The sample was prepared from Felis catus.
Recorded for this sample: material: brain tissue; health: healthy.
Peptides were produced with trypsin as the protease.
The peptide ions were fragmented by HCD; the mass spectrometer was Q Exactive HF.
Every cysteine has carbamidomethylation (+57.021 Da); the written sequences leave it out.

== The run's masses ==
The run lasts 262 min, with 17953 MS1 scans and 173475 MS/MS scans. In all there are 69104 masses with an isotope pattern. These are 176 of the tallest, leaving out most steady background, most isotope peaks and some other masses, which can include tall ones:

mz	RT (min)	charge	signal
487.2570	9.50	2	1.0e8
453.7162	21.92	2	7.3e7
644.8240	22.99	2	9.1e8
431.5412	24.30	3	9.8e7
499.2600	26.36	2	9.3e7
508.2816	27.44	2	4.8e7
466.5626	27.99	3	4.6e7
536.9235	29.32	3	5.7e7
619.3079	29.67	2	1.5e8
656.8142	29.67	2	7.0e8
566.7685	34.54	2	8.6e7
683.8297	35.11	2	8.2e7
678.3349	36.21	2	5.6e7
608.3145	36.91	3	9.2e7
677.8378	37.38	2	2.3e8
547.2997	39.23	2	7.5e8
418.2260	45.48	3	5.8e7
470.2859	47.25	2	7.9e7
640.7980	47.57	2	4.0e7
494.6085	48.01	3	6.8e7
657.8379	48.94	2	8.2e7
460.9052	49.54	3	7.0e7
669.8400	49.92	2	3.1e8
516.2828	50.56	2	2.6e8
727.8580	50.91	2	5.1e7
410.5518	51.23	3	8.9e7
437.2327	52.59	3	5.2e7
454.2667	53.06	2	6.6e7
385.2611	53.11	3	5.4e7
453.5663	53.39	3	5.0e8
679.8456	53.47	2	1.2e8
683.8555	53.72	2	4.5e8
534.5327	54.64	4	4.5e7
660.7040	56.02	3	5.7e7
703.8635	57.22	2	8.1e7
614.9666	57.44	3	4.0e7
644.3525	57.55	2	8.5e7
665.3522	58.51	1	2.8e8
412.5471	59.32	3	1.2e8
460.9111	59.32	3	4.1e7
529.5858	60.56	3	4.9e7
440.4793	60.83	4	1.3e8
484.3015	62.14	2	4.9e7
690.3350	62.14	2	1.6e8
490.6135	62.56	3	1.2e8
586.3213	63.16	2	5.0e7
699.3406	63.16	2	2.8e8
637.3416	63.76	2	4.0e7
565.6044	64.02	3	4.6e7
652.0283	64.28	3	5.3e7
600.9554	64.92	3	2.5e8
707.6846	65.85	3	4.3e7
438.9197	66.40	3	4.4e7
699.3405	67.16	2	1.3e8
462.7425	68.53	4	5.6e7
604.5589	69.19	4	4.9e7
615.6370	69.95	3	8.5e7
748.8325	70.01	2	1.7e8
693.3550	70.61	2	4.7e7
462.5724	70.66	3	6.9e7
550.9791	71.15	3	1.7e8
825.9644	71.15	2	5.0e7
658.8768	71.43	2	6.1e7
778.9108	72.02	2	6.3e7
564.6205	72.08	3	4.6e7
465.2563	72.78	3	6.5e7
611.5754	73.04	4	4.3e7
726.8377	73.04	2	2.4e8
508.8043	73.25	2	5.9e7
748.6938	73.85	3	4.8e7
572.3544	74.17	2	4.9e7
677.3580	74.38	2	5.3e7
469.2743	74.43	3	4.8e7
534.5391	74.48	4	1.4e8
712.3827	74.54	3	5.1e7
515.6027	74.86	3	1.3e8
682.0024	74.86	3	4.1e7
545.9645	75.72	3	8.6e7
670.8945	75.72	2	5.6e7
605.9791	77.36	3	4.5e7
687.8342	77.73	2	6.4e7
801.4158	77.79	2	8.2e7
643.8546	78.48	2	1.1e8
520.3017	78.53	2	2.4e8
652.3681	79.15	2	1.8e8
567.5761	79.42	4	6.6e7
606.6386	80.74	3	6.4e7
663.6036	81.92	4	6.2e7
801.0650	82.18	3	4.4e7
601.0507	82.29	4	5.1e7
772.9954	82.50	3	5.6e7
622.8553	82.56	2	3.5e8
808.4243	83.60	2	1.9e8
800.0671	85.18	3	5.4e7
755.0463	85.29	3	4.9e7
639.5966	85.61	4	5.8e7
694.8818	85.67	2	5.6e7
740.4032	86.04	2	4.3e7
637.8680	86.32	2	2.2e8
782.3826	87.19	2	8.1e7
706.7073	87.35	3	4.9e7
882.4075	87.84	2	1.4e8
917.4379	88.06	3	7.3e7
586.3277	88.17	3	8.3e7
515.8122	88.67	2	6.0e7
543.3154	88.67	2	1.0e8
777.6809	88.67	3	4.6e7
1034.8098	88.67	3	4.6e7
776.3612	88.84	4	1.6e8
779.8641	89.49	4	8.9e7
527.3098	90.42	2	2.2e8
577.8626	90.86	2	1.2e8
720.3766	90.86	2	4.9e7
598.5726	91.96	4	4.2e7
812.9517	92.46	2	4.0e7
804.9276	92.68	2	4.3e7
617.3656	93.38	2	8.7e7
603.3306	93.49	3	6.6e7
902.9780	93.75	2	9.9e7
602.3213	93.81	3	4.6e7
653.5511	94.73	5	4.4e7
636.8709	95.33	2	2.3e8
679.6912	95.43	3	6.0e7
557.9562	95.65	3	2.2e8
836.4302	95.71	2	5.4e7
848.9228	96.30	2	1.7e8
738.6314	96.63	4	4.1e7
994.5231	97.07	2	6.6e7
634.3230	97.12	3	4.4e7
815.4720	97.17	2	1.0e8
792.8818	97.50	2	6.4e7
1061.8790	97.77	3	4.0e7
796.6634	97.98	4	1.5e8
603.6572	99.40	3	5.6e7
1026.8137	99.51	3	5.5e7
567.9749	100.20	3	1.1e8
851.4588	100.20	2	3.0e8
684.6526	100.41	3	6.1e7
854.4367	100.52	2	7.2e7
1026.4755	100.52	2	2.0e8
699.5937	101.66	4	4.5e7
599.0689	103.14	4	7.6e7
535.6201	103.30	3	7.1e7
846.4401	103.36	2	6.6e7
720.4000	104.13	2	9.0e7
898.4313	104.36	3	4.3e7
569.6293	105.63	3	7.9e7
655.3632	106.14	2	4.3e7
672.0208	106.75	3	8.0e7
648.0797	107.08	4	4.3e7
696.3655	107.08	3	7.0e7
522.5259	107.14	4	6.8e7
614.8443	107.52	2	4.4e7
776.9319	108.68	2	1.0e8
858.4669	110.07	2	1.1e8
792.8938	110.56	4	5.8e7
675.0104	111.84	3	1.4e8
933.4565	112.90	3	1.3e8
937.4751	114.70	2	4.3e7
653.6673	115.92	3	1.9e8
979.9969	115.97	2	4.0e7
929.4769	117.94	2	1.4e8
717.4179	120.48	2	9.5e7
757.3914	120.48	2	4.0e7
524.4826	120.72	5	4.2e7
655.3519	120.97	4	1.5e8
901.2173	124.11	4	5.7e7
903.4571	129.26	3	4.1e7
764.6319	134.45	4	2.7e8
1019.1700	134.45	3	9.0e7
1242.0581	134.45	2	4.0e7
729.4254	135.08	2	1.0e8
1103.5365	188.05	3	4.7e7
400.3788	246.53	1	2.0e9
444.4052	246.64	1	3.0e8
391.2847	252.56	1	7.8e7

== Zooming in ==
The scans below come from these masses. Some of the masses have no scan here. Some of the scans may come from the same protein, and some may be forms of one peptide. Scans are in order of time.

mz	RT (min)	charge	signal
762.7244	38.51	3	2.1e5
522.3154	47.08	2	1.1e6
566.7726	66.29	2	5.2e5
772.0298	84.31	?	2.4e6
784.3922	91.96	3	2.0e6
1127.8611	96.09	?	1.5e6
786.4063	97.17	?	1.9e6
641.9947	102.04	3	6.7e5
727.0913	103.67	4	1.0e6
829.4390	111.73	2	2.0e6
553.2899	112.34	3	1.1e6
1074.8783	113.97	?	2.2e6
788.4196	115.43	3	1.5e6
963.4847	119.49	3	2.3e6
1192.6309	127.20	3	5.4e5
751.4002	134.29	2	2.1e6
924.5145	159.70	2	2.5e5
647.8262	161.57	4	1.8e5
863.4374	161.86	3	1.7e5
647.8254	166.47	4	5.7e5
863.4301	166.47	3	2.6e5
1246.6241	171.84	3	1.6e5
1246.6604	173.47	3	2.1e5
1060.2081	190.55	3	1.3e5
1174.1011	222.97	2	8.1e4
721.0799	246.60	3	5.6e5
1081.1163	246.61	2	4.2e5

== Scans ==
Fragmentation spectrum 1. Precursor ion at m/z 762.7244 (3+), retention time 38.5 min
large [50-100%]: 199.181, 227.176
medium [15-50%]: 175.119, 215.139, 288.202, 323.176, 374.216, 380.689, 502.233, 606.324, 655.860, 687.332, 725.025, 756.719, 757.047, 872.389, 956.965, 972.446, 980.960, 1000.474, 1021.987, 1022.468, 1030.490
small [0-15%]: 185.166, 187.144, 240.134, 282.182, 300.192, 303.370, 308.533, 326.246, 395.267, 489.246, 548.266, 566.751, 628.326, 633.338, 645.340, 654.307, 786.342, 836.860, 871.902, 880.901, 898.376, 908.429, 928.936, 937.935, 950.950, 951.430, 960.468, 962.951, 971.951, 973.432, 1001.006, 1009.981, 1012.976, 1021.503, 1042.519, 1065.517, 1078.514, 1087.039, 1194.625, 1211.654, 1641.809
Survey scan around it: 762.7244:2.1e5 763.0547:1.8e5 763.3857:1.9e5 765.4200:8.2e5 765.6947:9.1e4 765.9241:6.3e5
Fragment annotation:
175.119,y1
374.216,y3
489.246,y4
645.340,y5
323.176,y5^2
380.689,y6^2
502.233,y9^2
566.751,y10^2
880.901,y16^2
980.960,y18^2
654.307,y18^3
1030.490,y19^2
687.332,y19^3
1087.039,y20^2
725.025,y20^3
227.176,b2
326.246,b3
1641.809,b16
956.965,b18^2
628.326,y5-17
872.389,y7-17
786.342,y14-17^2
836.860,y15-17^2
871.902,y16-18^2
928.936,y17-17^2
971.951,y18-18^2
972.446,y18-17^2
1021.503,y19-18^2
1021.987,y19-17^2
1078.514,y20-17^2
395.267,b4-18
633.338,b12-18^2
199.181,a2
756.719,precursor-18^3
757.047,precursor-17^3
282.182,internal LVS-18
300.192,internal LVS
Putative peptide: ILVSLATGNREEGGEDRDQAR
Match probability: 0.99
Source protein: Annexin (ANXA6, A0ABI7Y8N5)

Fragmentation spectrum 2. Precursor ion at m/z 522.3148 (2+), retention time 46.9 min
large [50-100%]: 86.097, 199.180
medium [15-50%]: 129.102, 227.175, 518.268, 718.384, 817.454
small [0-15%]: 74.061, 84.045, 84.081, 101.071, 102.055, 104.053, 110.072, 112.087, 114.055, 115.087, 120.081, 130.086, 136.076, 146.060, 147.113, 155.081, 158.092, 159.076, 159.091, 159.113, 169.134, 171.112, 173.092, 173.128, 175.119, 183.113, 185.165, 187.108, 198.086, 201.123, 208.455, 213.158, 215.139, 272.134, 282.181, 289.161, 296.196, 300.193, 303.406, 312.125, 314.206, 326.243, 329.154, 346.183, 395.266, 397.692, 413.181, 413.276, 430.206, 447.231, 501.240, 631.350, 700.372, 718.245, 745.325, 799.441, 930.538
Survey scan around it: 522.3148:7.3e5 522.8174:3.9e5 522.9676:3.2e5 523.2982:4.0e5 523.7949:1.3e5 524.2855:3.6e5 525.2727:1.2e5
Compared with scan 1, this peptide measures about 1242.54 Da lighter. Recurring here: that scan's b2, b3 and y1.
Fragment annotation:
175.119,y1
289.161,y2
346.183,y3
447.231,y4
518.268,y5
631.350,y6
718.384,y7
817.454,y8
930.538,y9
227.175,b2
326.243,b3
413.276,b4
158.092,y1-17
272.134,y2-17
329.154,y3-17
430.206,y4-17
501.240,y5-17
700.372,y7-18
799.441,y8-18
395.266,b4-18
199.180,a2
155.081,internal AT-18
159.076,internal TG
159.113,internal VS-28
173.092,internal AT
173.128,internal SL-28
183.113,internal SL-18
185.165,internal LV-28
187.108,internal VS
201.123,internal SL
213.158,internal LV
282.181,internal LVS-18
300.193,internal LVS
74.061,immonium T
86.097,immonium L/I
112.087,immonium R-17
Putative peptide: ILVSLATGNR
Match probability: 0.99
Source protein: Annexin (ANXA6, A0ABI7Y8N5)

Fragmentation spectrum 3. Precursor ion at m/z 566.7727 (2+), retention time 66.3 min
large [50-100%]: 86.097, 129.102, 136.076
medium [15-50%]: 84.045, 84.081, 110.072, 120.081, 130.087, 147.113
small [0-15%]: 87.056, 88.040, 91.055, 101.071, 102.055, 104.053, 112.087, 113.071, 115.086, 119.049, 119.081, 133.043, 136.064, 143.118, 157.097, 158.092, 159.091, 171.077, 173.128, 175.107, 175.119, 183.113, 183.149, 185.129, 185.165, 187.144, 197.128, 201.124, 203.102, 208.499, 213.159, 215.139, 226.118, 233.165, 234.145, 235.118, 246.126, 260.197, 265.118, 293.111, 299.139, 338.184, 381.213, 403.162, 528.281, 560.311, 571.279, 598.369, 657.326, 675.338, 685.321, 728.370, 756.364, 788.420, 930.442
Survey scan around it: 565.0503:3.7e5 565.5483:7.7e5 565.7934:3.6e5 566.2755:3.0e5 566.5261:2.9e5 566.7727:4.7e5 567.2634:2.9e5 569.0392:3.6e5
Fragment annotation:
147.113,y1
234.145,y2
381.213,y3
528.281,y4
657.326,y5
930.442,y7
203.102,b2
129.102,y1-18
130.087,y1-17
175.107,a2
403.162,internal CLE
84.045,immonium E-18
84.081,immonium K-17
86.097,immonium L/I
102.055,immonium E
120.081,immonium F
133.043,immonium C(cam)
Putative peptide: TTCLEFFSK
Match probability: 0.99
Source protein: Deoxynucleoside kinase domain-containing protein (TK2, A0ABI7W428)

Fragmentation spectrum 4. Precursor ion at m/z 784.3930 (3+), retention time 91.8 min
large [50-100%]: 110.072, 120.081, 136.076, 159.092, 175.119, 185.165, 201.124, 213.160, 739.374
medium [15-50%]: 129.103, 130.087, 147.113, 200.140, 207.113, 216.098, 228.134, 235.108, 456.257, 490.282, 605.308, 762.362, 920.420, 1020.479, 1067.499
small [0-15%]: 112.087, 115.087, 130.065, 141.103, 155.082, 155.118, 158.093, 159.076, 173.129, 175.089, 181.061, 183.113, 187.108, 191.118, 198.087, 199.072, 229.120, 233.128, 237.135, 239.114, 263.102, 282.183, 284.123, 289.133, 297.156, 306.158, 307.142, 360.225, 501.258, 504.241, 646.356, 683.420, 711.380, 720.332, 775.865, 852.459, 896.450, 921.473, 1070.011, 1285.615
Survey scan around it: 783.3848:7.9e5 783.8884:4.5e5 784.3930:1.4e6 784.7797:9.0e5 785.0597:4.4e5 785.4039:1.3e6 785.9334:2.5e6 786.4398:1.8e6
Fragment annotation:
175.119,y1
306.158,y2
490.282,y4
605.308,y5
720.332,y6
920.420,y17^2
1020.479,y19^2
1070.011,y20^2
213.160,b2
158.093,y1-17
289.133,y2-17
185.165,a2
198.087,internal SAG-18
216.098,internal SAG
112.087,immonium R-17
136.076,immonium Y
Putative peptide: VLVSLSAGGRDEGNYLDDALMR
Match probability: 0.90
Source protein: Annexin (ANXA5, A0ABI7ZFW7)

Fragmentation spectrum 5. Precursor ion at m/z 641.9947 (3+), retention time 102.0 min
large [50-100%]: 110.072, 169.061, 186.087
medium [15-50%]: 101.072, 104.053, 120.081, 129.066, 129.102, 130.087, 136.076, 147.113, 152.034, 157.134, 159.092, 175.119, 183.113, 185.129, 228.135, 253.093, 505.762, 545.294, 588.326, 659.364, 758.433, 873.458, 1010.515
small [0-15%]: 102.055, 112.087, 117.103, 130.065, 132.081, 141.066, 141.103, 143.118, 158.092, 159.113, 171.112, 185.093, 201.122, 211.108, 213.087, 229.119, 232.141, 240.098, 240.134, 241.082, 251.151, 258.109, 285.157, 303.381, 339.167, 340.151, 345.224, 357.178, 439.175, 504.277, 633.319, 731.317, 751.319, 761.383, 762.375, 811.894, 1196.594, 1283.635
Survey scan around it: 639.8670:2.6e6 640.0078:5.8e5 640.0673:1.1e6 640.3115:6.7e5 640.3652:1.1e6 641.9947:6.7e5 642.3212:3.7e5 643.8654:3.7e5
Fragment annotation:
175.119,y1
232.141,y2
345.224,y3
588.326,y5
659.364,y6
758.433,y7
873.458,y8
1010.515,y9
505.762,y9^2
1196.594,y10
1283.635,y11
186.087,b2
285.157,b3
633.319,y11-18^2
811.894,y14-17^2
169.061,b2-17
158.092,a2
129.066,internal AG
143.118,internal VA-28
171.112,internal VA
201.122,internal EV-28
211.108,internal EV-18
228.135,internal QV
229.119,internal EV
240.098,internal QE-18
253.093,internal HD
258.109,internal QE
339.167,internal VQE-18
357.178,internal VQE
439.175,internal WHD
101.072,immonium Q
102.055,immonium E
110.072,immonium H
112.087,immonium R-17
159.092,immonium W
Putative peptide: GQVQEVSWHDVAGWLGR
Match probability: 0.99
Source protein: ATP-dependent 6-phosphofructokinase (PFKL, A0ABI7XWV2)

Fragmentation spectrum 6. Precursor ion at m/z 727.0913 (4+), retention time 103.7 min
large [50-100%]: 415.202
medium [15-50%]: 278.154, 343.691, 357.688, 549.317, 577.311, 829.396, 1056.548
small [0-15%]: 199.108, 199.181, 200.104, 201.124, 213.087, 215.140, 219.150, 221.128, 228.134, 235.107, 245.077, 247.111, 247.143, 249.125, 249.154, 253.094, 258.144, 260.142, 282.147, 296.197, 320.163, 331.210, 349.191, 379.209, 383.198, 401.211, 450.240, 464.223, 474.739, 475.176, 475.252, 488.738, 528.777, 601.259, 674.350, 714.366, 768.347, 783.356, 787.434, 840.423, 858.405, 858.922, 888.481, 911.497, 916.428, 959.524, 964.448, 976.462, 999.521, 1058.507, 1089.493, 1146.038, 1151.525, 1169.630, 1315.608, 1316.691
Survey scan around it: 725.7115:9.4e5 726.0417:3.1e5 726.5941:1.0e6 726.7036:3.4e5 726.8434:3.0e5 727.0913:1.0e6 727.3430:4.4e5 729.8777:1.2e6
Fragment annotation:
278.154,y2
349.191,y3
450.240,y4
464.223,b4
577.311,b5
714.366,b6
357.688,b6^2
829.396,b7
415.202,b7^2
976.462,b8
488.738,b8^2
260.142,y2-18
549.317,a5
258.144,internal GSI
Putative peptide: YRGSIHDFPDFDPSRDAEALYTAMK isolated at M+3
Match probability: 0.90
Source protein: Annexin (ANXA6, A0ABI7Y8N5)

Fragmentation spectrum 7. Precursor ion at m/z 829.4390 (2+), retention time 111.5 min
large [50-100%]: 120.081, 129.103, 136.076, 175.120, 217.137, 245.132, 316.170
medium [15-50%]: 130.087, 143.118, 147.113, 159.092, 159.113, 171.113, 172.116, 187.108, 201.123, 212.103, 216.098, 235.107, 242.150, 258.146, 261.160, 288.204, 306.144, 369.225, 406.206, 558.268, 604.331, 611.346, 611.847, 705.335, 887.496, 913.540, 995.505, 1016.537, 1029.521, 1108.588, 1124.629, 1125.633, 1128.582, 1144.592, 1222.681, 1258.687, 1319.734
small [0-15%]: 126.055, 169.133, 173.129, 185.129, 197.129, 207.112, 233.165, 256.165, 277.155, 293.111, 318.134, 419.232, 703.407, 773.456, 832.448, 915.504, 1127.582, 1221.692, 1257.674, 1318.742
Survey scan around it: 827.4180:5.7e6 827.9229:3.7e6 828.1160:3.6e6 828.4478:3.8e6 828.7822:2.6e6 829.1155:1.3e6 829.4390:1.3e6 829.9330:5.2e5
Fragment annotation:
147.113,y1
604.331,y5
703.407,y6
832.448,y7
995.505,y8
1108.588,y9
245.132,b2
316.170,b3
129.103,y1-18
130.087,y1-17
258.146,y2-18
217.137,a2
256.165,internal LAA
306.144,internal AAY
419.232,internal LAAY
136.076,immonium Y
Putative peptide: MLAAYLYEVSQLEK
Match probability: 0.99
Source protein: Cytosolic non-specific dipeptidase (CNDP2, A0ABI7X4T6)
Apparently also in the isolation window: SVYAHFPINVVIQENGSLVEIR, 3+, precursor 828.78. Ions: y1 175.120, b2 187.108, y2 288.204, b5 558.268, b6 705.335, y7 773.456, y8 887.496, y9 1016.537, b9 1029.521, b10 1128.582, y10 1144.592, y11 1257.674

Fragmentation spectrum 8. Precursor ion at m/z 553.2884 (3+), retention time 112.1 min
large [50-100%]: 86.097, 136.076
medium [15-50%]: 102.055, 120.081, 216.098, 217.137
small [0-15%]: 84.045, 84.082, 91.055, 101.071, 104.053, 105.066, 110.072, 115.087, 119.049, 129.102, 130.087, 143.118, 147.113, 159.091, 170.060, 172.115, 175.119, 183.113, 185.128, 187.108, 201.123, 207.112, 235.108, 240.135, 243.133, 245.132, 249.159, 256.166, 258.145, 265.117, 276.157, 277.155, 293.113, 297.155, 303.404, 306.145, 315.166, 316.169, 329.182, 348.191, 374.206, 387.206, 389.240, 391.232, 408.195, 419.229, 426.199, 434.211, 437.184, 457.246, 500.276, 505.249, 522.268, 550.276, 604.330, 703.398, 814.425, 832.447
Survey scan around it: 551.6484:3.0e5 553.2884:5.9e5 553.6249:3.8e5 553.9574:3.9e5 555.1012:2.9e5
Same neutral mass as scan 7, in a different charge state. Recurring here: scan 7's b2, b3, y1, y5, y6 and y7.
Fragment annotation:
147.113,y1
276.157,y2
389.240,y3
604.330,y5
703.398,y6
832.447,y7
245.132,b2
316.169,b3
387.206,b4
129.102,y1-18
130.087,y1-17
258.145,y2-18
500.276,y4-17
814.425,y7-18
217.137,a2
185.128,internal LA
187.108,internal VS
207.112,internal AY-28
216.098,internal SQ
235.108,internal AY
243.133,internal LE
249.159,internal YL-28
256.166,internal LAA
265.117,internal YE-28
277.155,internal YL
293.113,internal YE
297.155,internal VSQ-18
306.145,internal AAY
315.166,internal VSQ
329.182,internal SQL
348.191,internal AYL
419.229,internal LAAY
84.045,immonium E-18
84.082,immonium K-17
86.097,immonium L/I
101.071,immonium Q
102.055,immonium E
104.053,immonium M
136.076,immonium Y
Putative peptide: MLAAYLYEVSQLEK
Match probability: 0.99
Source protein: Cytosolic non-specific dipeptidase (CNDP2, A0ABI7X4T6)

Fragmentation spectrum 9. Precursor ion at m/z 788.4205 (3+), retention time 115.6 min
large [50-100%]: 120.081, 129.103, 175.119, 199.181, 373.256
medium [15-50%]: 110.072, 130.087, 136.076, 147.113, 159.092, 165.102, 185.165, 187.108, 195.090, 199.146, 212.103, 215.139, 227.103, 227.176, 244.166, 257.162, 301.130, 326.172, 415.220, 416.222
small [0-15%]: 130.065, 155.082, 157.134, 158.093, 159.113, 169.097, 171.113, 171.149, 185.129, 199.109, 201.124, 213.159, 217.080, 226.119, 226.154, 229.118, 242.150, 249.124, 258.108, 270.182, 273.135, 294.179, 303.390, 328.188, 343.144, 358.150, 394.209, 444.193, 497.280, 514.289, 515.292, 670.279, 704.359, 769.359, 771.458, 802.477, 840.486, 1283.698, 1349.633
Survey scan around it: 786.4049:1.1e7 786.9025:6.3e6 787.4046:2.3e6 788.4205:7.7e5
Fragment annotation:
147.113,y1
840.486,y7
1283.698,y11
213.159,b2
129.103,y1-18
130.087,y1-17
185.165,a2
136.076,immonium Y
Putative peptide: LVPNMTPEVVSEQVTSYLTKK
Match probability: 0.60
Source protein: Cytosolic non-specific dipeptidase (CNDP2, A0ABI7X4T6), if the peptide is right

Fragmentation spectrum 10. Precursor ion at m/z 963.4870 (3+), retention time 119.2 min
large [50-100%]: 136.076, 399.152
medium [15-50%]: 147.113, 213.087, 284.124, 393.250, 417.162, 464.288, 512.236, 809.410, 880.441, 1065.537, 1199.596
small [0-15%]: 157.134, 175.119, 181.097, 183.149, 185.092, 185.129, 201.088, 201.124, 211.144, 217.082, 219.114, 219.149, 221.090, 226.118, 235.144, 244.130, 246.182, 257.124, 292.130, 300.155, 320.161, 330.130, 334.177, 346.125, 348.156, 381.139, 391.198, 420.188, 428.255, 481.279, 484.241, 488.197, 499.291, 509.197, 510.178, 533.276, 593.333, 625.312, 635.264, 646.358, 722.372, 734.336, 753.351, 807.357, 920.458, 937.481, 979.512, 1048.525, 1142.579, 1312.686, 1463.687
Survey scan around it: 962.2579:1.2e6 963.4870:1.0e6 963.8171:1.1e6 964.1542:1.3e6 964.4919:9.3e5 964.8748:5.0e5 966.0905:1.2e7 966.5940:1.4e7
Fragment annotation:
147.113,y1
246.182,y2
393.250,y3
464.288,y4
593.333,y5
722.372,y6
880.441,y8
979.512,y9
1142.579,y10
1199.596,y11
1312.686,y12
185.129,b2
300.155,b3
428.255,b4
499.291,b5
646.358,b6
809.410,b7
937.481,b8
1065.537,b9
533.276,b9^2
1463.687,b13
481.279,b5-18
920.458,b8-17
1048.525,b9-17
157.134,a2
185.092,internal PD-28
201.088,internal EA
213.087,internal PD
217.082,internal SE
219.114,internal AF
226.118,internal QP
244.130,internal DK
257.124,internal QQ
284.124,internal PDA
292.130,internal YQ
320.161,internal GYV
330.130,internal EEA
334.177,internal IGY
346.125,internal SEE
348.156,internal EAF
391.198,internal GYVA
399.152,internal PDAD
417.162,internal ASEE
420.188,internal YQQ
512.236,internal PDADI
136.076,immonium Y
Putative peptide: IADKAFYQQPDADIIGYVASEEAFVK
Match probability: 0.99
Source protein: Clathrin light chain (CLTB, A0ABI7ZNC8)

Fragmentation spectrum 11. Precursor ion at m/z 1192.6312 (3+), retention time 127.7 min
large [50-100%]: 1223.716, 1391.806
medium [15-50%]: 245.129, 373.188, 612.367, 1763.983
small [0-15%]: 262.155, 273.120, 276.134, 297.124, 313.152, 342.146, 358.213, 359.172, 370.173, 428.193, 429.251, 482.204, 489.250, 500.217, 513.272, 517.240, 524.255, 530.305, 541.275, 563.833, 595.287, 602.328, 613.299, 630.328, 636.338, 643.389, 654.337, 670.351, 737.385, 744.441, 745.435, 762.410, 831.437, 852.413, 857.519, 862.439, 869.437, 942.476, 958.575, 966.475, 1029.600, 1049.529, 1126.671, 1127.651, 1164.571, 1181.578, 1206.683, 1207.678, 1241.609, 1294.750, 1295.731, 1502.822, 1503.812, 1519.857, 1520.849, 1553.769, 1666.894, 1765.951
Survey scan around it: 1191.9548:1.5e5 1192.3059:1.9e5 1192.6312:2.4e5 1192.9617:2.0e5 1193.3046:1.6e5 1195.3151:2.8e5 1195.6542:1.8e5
Fragment annotation:
530.305,y4
643.389,y5
744.441,y6
857.519,y7
958.575,y8
1029.600,y9
1126.671,y10
563.833,y10^2
1223.716,y11
612.367,y11^2
1294.750,y12
1391.806,y13
1519.857,y14
1763.983,y16
273.120,b3
370.173,b4
517.240,b5
630.328,b6
942.476,b10
1241.609,b13
513.272,y4-17
1206.683,y11-17
1502.822,y14-17
500.217,b5-17
613.299,b6-17
245.129,a3
602.328,a6
276.134,internal FQ
313.152,internal TNP
358.213,internal PFL
359.172,internal NPF
373.188,internal PFQ
541.275,internal PFQPA
1207.678,y11-17 M+1
1503.812,y14-17 M+1
1520.849,y14 M+1
Putative peptide: ASNPFLPSGAPTTGPSITNPFQPAPPATLTLNQLR isolated at M+2
Match probability: 0.80
Other possibilities: ASNPFLPSGAPTTGPSITN(+0.98)PFQPAPPATLTLNQLR isolated at M+1 (0.20)
Source protein: ENTH domain-containing protein (EPN1, A0ABI7ZUU4)

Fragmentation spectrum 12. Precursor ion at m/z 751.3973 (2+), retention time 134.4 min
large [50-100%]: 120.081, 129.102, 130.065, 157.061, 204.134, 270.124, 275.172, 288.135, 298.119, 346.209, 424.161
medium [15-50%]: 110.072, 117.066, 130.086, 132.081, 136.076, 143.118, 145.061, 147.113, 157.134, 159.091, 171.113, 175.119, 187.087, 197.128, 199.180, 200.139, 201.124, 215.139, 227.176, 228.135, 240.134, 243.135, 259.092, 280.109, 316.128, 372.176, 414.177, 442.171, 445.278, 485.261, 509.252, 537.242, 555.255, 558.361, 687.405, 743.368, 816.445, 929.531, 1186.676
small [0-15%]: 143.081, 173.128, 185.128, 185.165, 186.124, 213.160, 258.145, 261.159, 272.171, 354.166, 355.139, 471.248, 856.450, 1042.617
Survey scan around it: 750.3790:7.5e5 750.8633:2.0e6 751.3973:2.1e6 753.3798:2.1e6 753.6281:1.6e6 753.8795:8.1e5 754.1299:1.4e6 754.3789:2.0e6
Fragment annotation:
147.113,y1
204.134,y2
275.172,y3
346.209,y4
445.278,y5
558.361,y6
687.405,y7
816.445,y8
929.531,y9
1042.617,y10
1186.676,y12
316.128,b2
129.102,y1-18
130.086,y1-17
186.124,y2-18
258.145,y3-17
298.119,b2-18
355.139,b3-18
442.171,b4-18
555.255,b5-18
288.135,a2
354.166,internal LEE-18
372.176,internal LEE
471.248,internal EELV
485.261,internal LLEE
159.091,immonium W
Putative peptide: EWGSLLEELVAAGK
Match probability: 0.99
Source protein: ATP-dependent 6-phosphofructokinase (PFKL, A0ABI7XWV2)

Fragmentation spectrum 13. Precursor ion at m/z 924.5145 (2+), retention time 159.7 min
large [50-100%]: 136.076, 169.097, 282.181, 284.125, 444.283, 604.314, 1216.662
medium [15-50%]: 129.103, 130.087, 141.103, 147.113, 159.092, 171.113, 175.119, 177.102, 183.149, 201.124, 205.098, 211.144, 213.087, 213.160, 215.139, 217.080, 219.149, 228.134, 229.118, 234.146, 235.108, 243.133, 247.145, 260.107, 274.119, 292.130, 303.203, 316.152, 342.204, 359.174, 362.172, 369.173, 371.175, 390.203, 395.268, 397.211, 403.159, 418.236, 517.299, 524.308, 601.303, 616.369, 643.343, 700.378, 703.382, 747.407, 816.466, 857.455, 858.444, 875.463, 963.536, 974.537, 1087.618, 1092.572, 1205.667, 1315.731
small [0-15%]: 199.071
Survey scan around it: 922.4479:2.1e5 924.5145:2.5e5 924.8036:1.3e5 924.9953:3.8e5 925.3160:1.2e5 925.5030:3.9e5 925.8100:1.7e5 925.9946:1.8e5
Fragment annotation:
147.113,y1
234.146,y2
444.283,y4
604.314,y5
703.382,y6
816.466,y7
963.536,y8
1092.572,y9
1205.667,y10
247.145,b2
362.172,b3
643.343,b6
129.103,y1-18
130.087,y1-17
219.149,a2
282.181,internal PAL
284.125,internal DPA
371.175,internal CPL
390.203,internal LEF
395.268,internal PALL
397.211,internal DPAL
524.308,internal PALLE
Putative peptide: VFDPALLEFLVCPLSK
Match probability: 0.99
Source protein: Protein preY, mitochondrial (PYURF, A0ABI7ZAL7)
Apparently also in the isolation window: LGFSEVELVQMVVDGVK, 2+, precursor 925.00. Ions: b2 171.113, y3 303.203, y5 517.299, y6 616.369, y7 747.407, y8 875.463, y9 974.537, y10 1087.618, y11 1216.662, y12 1315.731

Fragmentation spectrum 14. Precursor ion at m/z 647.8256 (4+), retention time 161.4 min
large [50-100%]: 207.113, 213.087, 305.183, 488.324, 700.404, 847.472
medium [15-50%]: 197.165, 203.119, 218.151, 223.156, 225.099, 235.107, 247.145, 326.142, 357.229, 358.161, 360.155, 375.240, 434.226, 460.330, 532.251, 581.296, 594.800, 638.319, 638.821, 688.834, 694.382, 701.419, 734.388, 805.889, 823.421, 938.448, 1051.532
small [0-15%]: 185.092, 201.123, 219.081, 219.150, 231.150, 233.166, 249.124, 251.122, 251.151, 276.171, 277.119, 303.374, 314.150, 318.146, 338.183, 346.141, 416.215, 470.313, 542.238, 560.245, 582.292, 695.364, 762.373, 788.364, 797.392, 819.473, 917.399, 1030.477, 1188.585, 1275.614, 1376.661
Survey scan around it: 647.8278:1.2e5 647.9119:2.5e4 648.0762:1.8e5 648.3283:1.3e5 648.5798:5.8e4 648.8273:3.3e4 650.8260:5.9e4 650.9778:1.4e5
Fragment annotation:
218.151,y2
305.183,y3
434.226,y4
581.296,y5
694.382,y6
823.421,y7
938.448,y8
1051.532,y9
1188.585,y10
594.800,y10^2
1275.614,y11
638.319,y11^2
1376.661,y12
688.834,y12^2
762.373,y13^2
805.889,y14^2
276.171,b2
375.240,b3
488.324,b4
700.404,b6
847.472,b7
201.123,y2-17
416.215,y4-18
357.229,b3-18
470.313,b4-18
460.330,a4
819.473,a7
185.092,internal PD-28
207.113,internal SF-28
213.087,internal PD
219.081,internal MS
219.150,internal FV-28
223.156,internal HI-28
225.099,internal SH
235.107,internal SF
247.145,internal FV
249.124,internal FT
251.151,internal HI
277.119,internal FE
338.183,internal SHI
358.161,internal IDE
360.155,internal PDF
638.821,y11^2 M+1
Putative peptide: KFVIPDFMSFTSHIDELFESAK
Match probability: 0.99
Source protein: glutaminase (GLS, A0ABI7ZHV7)

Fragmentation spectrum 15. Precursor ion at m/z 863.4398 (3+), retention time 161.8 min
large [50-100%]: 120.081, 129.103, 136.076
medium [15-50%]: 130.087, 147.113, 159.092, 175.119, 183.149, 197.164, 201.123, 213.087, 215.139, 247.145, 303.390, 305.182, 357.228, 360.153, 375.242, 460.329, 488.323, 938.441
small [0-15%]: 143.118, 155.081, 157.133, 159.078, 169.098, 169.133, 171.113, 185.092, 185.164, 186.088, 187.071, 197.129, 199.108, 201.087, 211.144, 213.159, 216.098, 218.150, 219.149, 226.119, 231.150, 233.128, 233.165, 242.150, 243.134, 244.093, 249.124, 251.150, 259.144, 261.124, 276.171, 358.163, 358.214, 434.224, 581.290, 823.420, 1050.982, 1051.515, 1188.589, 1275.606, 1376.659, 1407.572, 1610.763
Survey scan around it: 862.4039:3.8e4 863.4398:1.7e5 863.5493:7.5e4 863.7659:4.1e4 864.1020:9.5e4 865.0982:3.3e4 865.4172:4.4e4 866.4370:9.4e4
The same neutral mass as scan 14, at another charge and at about the same time. Shared peaks include scan 14's y3, y4, y5, y7, y8, y10, y11 and y12.
Fragment annotation:
147.113,y1
218.150,y2
305.182,y3
434.224,y4
581.290,y5
823.420,y7
938.441,y8
1188.589,y10
1275.606,y11
1376.659,y12
1610.763,y14
1050.982,y18^2
276.171,b2
375.242,b3
488.323,b4
129.103,y1-18
130.087,y1-17
201.123,y2-17
259.144,b2-17
357.228,b3-18
358.214,b3-17
460.329,a4
358.163,internal IDE
360.153,internal PDF
120.081,immonium F
Putative peptide: KFVIPDFMSFTSHIDELFESAK
Match probability: 0.99
Source protein: glutaminase (GLS, A0ABI7ZHV7)

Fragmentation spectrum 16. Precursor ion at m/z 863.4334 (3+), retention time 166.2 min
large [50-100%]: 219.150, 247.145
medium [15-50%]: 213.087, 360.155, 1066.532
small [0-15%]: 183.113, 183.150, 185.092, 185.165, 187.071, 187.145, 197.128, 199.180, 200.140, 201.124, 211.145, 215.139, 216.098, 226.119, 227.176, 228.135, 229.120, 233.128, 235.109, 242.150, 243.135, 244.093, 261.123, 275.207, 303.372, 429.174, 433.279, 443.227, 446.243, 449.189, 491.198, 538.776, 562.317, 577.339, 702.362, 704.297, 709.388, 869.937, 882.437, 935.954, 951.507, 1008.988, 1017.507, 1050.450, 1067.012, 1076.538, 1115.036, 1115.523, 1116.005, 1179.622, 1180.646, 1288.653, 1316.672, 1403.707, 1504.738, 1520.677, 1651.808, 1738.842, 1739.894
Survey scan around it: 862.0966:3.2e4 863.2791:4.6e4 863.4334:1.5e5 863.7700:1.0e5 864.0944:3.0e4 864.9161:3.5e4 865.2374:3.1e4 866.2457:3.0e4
Fragment annotation:
275.207,y2
433.279,y4
562.317,y5
709.388,y6
951.507,y8
1066.532,y9
1179.622,y10
1316.672,y11
1403.707,y12
702.362,y12^2
1504.738,y13
1651.808,y14
1738.842,y15
869.937,y15^2
1008.988,y17^2
1115.036,y19^2
247.145,b2
219.150,a2
183.150,internal IP-28
185.092,internal PD-28
200.140,internal AK
201.124,internal ID-28
211.145,internal IP
213.087,internal PD
215.139,internal EL-28
229.120,internal ID
235.109,internal SF
243.135,internal EL
360.155,internal PDF
491.198,internal PDFM
Putative peptide: FVIPDFMSFTSHIDELFESAKK
Match probability: 0.99
Source protein: glutaminase (GLS, A0ABI7ZHV7)

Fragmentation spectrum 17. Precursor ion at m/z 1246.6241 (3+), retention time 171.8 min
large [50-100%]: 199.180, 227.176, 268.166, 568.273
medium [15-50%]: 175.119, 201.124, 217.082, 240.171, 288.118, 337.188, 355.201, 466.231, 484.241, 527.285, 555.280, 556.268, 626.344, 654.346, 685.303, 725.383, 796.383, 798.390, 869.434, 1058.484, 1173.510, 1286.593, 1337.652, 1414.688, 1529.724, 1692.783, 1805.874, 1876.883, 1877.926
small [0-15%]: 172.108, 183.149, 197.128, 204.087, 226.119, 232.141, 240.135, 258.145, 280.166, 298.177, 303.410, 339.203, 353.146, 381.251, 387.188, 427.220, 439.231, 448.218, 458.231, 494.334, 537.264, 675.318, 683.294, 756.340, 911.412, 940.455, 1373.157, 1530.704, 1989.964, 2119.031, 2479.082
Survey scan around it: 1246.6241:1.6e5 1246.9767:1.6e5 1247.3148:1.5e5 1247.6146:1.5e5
Fragment annotation:
175.119,y1
439.231,y3
568.273,y4
683.294,y5
796.383,y6
911.412,y7
1058.484,y8
1173.510,y9
1286.593,y10
1414.688,y11
1529.724,y12
1692.783,y13
1805.874,y14
1876.883,y15
1989.964,y16
2119.031,y17
1337.652,y22^2
1373.157,y23^2
227.176,b2
494.334,b5
199.180,a2
197.128,internal PV
201.124,internal IS
217.082,internal SE
240.135,internal GIS-18
258.145,internal GIS
268.166,internal IPG
280.166,internal PVT-18
288.118,internal SEA
298.177,internal PVT
339.203,internal AVAP
355.201,internal PGIS
381.251,internal LIPG
387.188,internal GISE
427.220,internal PVTE
484.241,internal PGISE
555.280,internal PGISEA
685.303,internal PVTEEE
Putative peptide: ILIPGISEAVAPVTEEELALYDKIDFDLDEYTR
Match probability: 0.99
Source protein: Cytosolic non-specific dipeptidase (CNDP2, A0ABI7X4T6)

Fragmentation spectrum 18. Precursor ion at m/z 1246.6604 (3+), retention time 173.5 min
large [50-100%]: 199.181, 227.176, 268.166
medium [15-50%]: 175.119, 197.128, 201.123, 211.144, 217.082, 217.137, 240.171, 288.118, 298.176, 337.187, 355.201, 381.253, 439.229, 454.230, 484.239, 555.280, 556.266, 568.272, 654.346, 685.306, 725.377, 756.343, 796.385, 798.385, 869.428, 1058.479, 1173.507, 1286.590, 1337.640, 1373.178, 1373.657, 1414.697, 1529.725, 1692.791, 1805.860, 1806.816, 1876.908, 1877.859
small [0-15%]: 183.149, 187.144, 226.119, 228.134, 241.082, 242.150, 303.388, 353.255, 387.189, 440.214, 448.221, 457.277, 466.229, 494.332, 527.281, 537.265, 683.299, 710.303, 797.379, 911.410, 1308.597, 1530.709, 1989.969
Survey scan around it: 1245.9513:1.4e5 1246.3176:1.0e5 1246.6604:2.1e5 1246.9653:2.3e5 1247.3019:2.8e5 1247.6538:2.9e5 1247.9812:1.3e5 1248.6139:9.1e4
The same precursor as scan 17, but 2 min later. Shared peaks include scan 17's y10, y11, y12, y13, y14, y15, y16 and y22^2.
Fragment annotation:
175.119,y1
439.229,y3
568.272,y4
683.299,y5
796.385,y6
911.410,y7
1058.479,y8
1173.507,y9
1286.590,y10
1414.697,y11
1529.725,y12
1692.791,y13
1805.860,y14
1876.908,y15
1989.969,y16
1337.640,y22^2
227.176,b2
494.332,b5
199.181,a2
183.149,internal IP-28
197.128,internal PV
201.123,internal IS
211.144,internal IP
217.082,internal SE
242.150,internal AVA
268.166,internal IPG
288.118,internal SEA
298.176,internal PVT
381.253,internal LIPG
387.189,internal GISE
484.239,internal PGISE
555.280,internal PGISEA
685.306,internal PVTEEE
Putative peptide: ILIPGISEAVAPVTEEELALYDKIDFDLDEYTR
Match probability: 0.99
Source protein: Cytosolic non-specific dipeptidase (CNDP2, A0ABI7X4T6)

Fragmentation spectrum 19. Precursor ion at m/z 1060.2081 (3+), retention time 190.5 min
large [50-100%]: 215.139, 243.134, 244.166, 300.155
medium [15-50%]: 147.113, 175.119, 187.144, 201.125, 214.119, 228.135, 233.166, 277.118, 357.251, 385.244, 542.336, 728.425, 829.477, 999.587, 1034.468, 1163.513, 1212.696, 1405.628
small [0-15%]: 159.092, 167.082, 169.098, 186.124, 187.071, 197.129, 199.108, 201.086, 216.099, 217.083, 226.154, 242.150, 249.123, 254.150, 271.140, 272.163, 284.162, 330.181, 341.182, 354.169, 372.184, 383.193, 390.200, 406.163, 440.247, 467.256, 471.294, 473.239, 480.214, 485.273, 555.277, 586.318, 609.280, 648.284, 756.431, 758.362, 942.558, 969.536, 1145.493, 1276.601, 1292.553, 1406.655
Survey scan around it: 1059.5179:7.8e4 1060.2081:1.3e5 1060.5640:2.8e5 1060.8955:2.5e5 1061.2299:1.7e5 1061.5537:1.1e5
Fragment annotation:
147.113,y1
244.166,y2
357.251,y3
471.294,y4
542.336,y5
728.425,y7
829.477,y8
942.558,y9
999.587,y10
1212.696,y12
243.134,b2
300.155,b3
758.362,b7
1034.468,b9
1163.513,b10
1276.601,b11
1405.628,b12
226.154,y2-18
1145.493,b10-18
215.139,a2
272.163,a3
186.124,internal NV-28
187.071,internal EG
201.125,internal LS
214.119,internal NV
217.083,internal TD
228.135,internal IN
249.123,internal EF-28
271.140,internal NVG
277.118,internal EF
390.200,internal LEF
406.163,internal EFE
Putative peptide: IEGLTDEFEELEFLSTINVGLTSVANLPK
Match probability: 0.99
Source protein: Acidic leucine-rich nuclear phosphoprotein 32 family member (ANP32A, A0ABI7Z2A4)

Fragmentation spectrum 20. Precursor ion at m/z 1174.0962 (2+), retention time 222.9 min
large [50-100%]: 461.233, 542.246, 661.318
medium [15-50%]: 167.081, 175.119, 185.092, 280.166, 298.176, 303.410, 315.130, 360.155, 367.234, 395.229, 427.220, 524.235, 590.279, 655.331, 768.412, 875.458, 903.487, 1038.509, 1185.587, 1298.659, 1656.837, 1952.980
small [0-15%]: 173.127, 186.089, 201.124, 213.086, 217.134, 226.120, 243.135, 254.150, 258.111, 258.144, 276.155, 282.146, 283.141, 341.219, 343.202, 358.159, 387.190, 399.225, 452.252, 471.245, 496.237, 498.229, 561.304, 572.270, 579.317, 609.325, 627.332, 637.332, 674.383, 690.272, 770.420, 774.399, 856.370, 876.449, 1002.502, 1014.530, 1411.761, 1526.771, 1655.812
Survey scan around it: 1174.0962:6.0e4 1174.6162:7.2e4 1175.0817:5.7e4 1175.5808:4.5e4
Fragment annotation:
276.155,y2
461.233,y4
590.279,y5
661.318,y6
774.399,y7
875.458,y8
1038.509,y9
1185.587,y10
1298.659,y11
1411.761,y12
1526.771,y13
1655.812,y14
1952.980,y17
282.146,b3
395.229,b4
579.317,b6
258.144,y2-18
387.190,y3-17
572.270,y5-18
876.449,y15-17^2
561.304,b6-18
674.383,b7-18
254.150,a3
367.234,a4
167.081,internal PS-18
173.127,internal SL-28
185.092,internal PS
186.089,internal GQ
201.124,internal SL
243.135,internal LE
258.111,internal QE
280.166,internal LPS-18
298.176,internal LPS
315.130,internal EGQ
358.159,internal LED
427.220,internal PSLE
471.245,internal LEDL
542.246,internal PSLED
655.331,internal PSLEDL
Putative peptide: (-17.03)-QGLLPSLEDLLFYTIAEGQEK
Match probability: 0.99
Source protein: glutaminase (GLS, A0ABI7ZHV7)

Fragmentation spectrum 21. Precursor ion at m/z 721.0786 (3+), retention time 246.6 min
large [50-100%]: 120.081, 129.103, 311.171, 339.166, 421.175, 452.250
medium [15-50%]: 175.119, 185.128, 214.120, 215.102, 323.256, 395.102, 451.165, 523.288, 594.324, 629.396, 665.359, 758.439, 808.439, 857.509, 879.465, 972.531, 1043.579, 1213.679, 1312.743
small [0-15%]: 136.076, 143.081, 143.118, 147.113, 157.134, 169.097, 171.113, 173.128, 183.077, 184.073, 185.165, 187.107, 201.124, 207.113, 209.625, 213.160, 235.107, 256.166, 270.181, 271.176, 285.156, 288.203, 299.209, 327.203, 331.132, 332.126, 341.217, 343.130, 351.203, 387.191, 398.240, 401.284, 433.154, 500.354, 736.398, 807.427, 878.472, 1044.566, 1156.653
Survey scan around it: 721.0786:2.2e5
Fragment annotation:
175.119,y1
288.203,y2
401.284,y3
500.354,y4
629.396,y5
758.439,y6
857.509,y7
972.531,y8
1043.579,y9
1156.653,y10
1213.679,y11
1312.743,y12
183.077,b2
339.166,b4
452.250,b5
523.288,b6
594.324,b7
665.359,b8
736.398,b9
271.176,y2-17
311.171,a4
214.120,internal AAA
256.166,internal LAA
270.181,internal GVL
285.156,internal AAAA
327.203,internal LAAA
341.217,internal AGVL
Putative peptide: (-17.03)-QAGVLAAAALVGLADVEEVLLR
Match probability: 0.99
Source protein: Aromatic amino acid beta-eliminating lyase/threonine aldolase domain-containing protein (THA1, A0ABI7ZX10)

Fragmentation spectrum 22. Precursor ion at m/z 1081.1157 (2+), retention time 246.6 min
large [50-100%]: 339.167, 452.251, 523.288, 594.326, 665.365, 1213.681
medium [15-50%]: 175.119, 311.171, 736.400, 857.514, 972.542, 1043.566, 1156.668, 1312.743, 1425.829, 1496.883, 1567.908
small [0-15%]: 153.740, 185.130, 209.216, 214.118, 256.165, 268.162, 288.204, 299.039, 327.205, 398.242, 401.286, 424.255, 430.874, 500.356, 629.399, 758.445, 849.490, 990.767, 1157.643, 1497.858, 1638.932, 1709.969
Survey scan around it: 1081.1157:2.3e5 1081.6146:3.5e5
Same neutral mass as scan 21, at another charge and at about the same time. The peaks in common include scan 21's y5, y6, y7, y8, y9, y10, y11 and y12.
Fragment annotation:
175.119,y1
288.204,y2
401.286,y3
500.356,y4
629.399,y5
758.445,y6
857.514,y7
972.542,y8
1043.566,y9
1156.668,y10
1213.681,y11
1312.743,y12
1425.829,y13
1496.883,y14
1567.908,y15
1638.932,y16
1709.969,y17
339.167,b4
452.251,b5
523.288,b6
594.326,b7
665.365,b8
736.400,b9
849.490,b10
311.171,a4
424.255,a5
185.130,internal LA
214.118,internal AAA
256.165,internal LAA
327.205,internal LAAA
Putative peptide: (-17.03)-QAGVLAAAALVGLADVEEVLLR
Match probability: 0.99
Source protein: Aromatic amino acid beta-eliminating lyase/threonine aldolase domain-containing protein (THA1, A0ABI7ZX10)

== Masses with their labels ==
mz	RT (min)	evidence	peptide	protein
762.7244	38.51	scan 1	ILVSLATGNREEGGEDRDQAR	ANXA6
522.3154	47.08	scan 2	ILVSLATGNR	ANXA6
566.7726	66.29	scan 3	TTCLEFFSK	TK2
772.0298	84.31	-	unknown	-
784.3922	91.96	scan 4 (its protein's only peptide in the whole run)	VLVSLSAGGRDEGNYLDDALMR	ANXA5 (rests on one peptide)
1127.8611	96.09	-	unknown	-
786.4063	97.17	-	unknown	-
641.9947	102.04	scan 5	GQVQEVSWHDVAGWLGR	PFKL
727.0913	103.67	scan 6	YRGSIHDFPDFDPSRDAEALYTAMK isolated at M+3	ANXA6
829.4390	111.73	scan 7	MLAAYLYEVSQLEK	CNDP2
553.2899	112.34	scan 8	MLAAYLYEVSQLEK	CNDP2
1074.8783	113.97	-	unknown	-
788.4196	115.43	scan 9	LVPNMTPEVVSEQVTSYLTKK (uncertain)	CNDP2, if the peptide is right
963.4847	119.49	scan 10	IADKAFYQQPDADIIGYVASEEAFVK	CLTB
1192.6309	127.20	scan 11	ASNPFLPSGAPTTGPSITNPFQPAPPATLTLNQLR isolated at M+2 (uncertain)	EPN1
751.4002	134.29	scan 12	EWGSLLEELVAAGK	PFKL
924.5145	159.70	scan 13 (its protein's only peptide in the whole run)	VFDPALLEFLVCPLSK	PYURF (rests on one peptide)
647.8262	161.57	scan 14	KFVIPDFMSFTSHIDELFESAK	GLS
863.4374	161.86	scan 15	KFVIPDFMSFTSHIDELFESAK	GLS
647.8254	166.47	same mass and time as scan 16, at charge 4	FVIPDFMSFTSHIDELFESAKK	GLS
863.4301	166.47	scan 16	FVIPDFMSFTSHIDELFESAKK	GLS
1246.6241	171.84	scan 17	ILIPGISEAVAPVTEEELALYDKIDFDLDEYTR	CNDP2
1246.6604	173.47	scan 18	ILIPGISEAVAPVTEEELALYDKIDFDLDEYTR	CNDP2
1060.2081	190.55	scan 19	IEGLTDEFEELEFLSTINVGLTSVANLPK	ANP32A
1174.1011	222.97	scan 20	(-17.03)-QGLLPSLEDLLFYTIAEGQEK	GLS
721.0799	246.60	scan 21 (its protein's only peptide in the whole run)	(-17.03)-QAGVLAAAALVGLADVEEVLLR	THA1 (rests on one peptide)
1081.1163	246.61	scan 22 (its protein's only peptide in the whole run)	(-17.03)-QAGVLAAAALVGLADVEEVLLR	THA1 (rests on one peptide)

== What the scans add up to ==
- Scans 1, 2 and 6: 3 peptides of Annexin (ANXA6, A0ABI7Y8N5). These scans cover residues 77-101 and 567-587 of its 734 residues.
- Scans 5 and 12: 2 peptides of ATP-dependent 6-phosphofructokinase (PFKL, A0ABI7XWV2). These scans cover residues 131-144 and 445-461 of its 817 residues.
- Scans 7, 8, 17 and 18: 2 peptides of Cytosolic non-specific dipeptidase (CNDP2, A0ABI7X4T6). These scans cover residues 257-289 and 462-475 of its 475 residues. Scan 9 may belong here too.
- Scans 14, 15, 16 and 20: 3 peptides of glutaminase (GLS, A0ABI7ZHV7). These scans cover residues 136-156 and 221-243 of its 672 residues.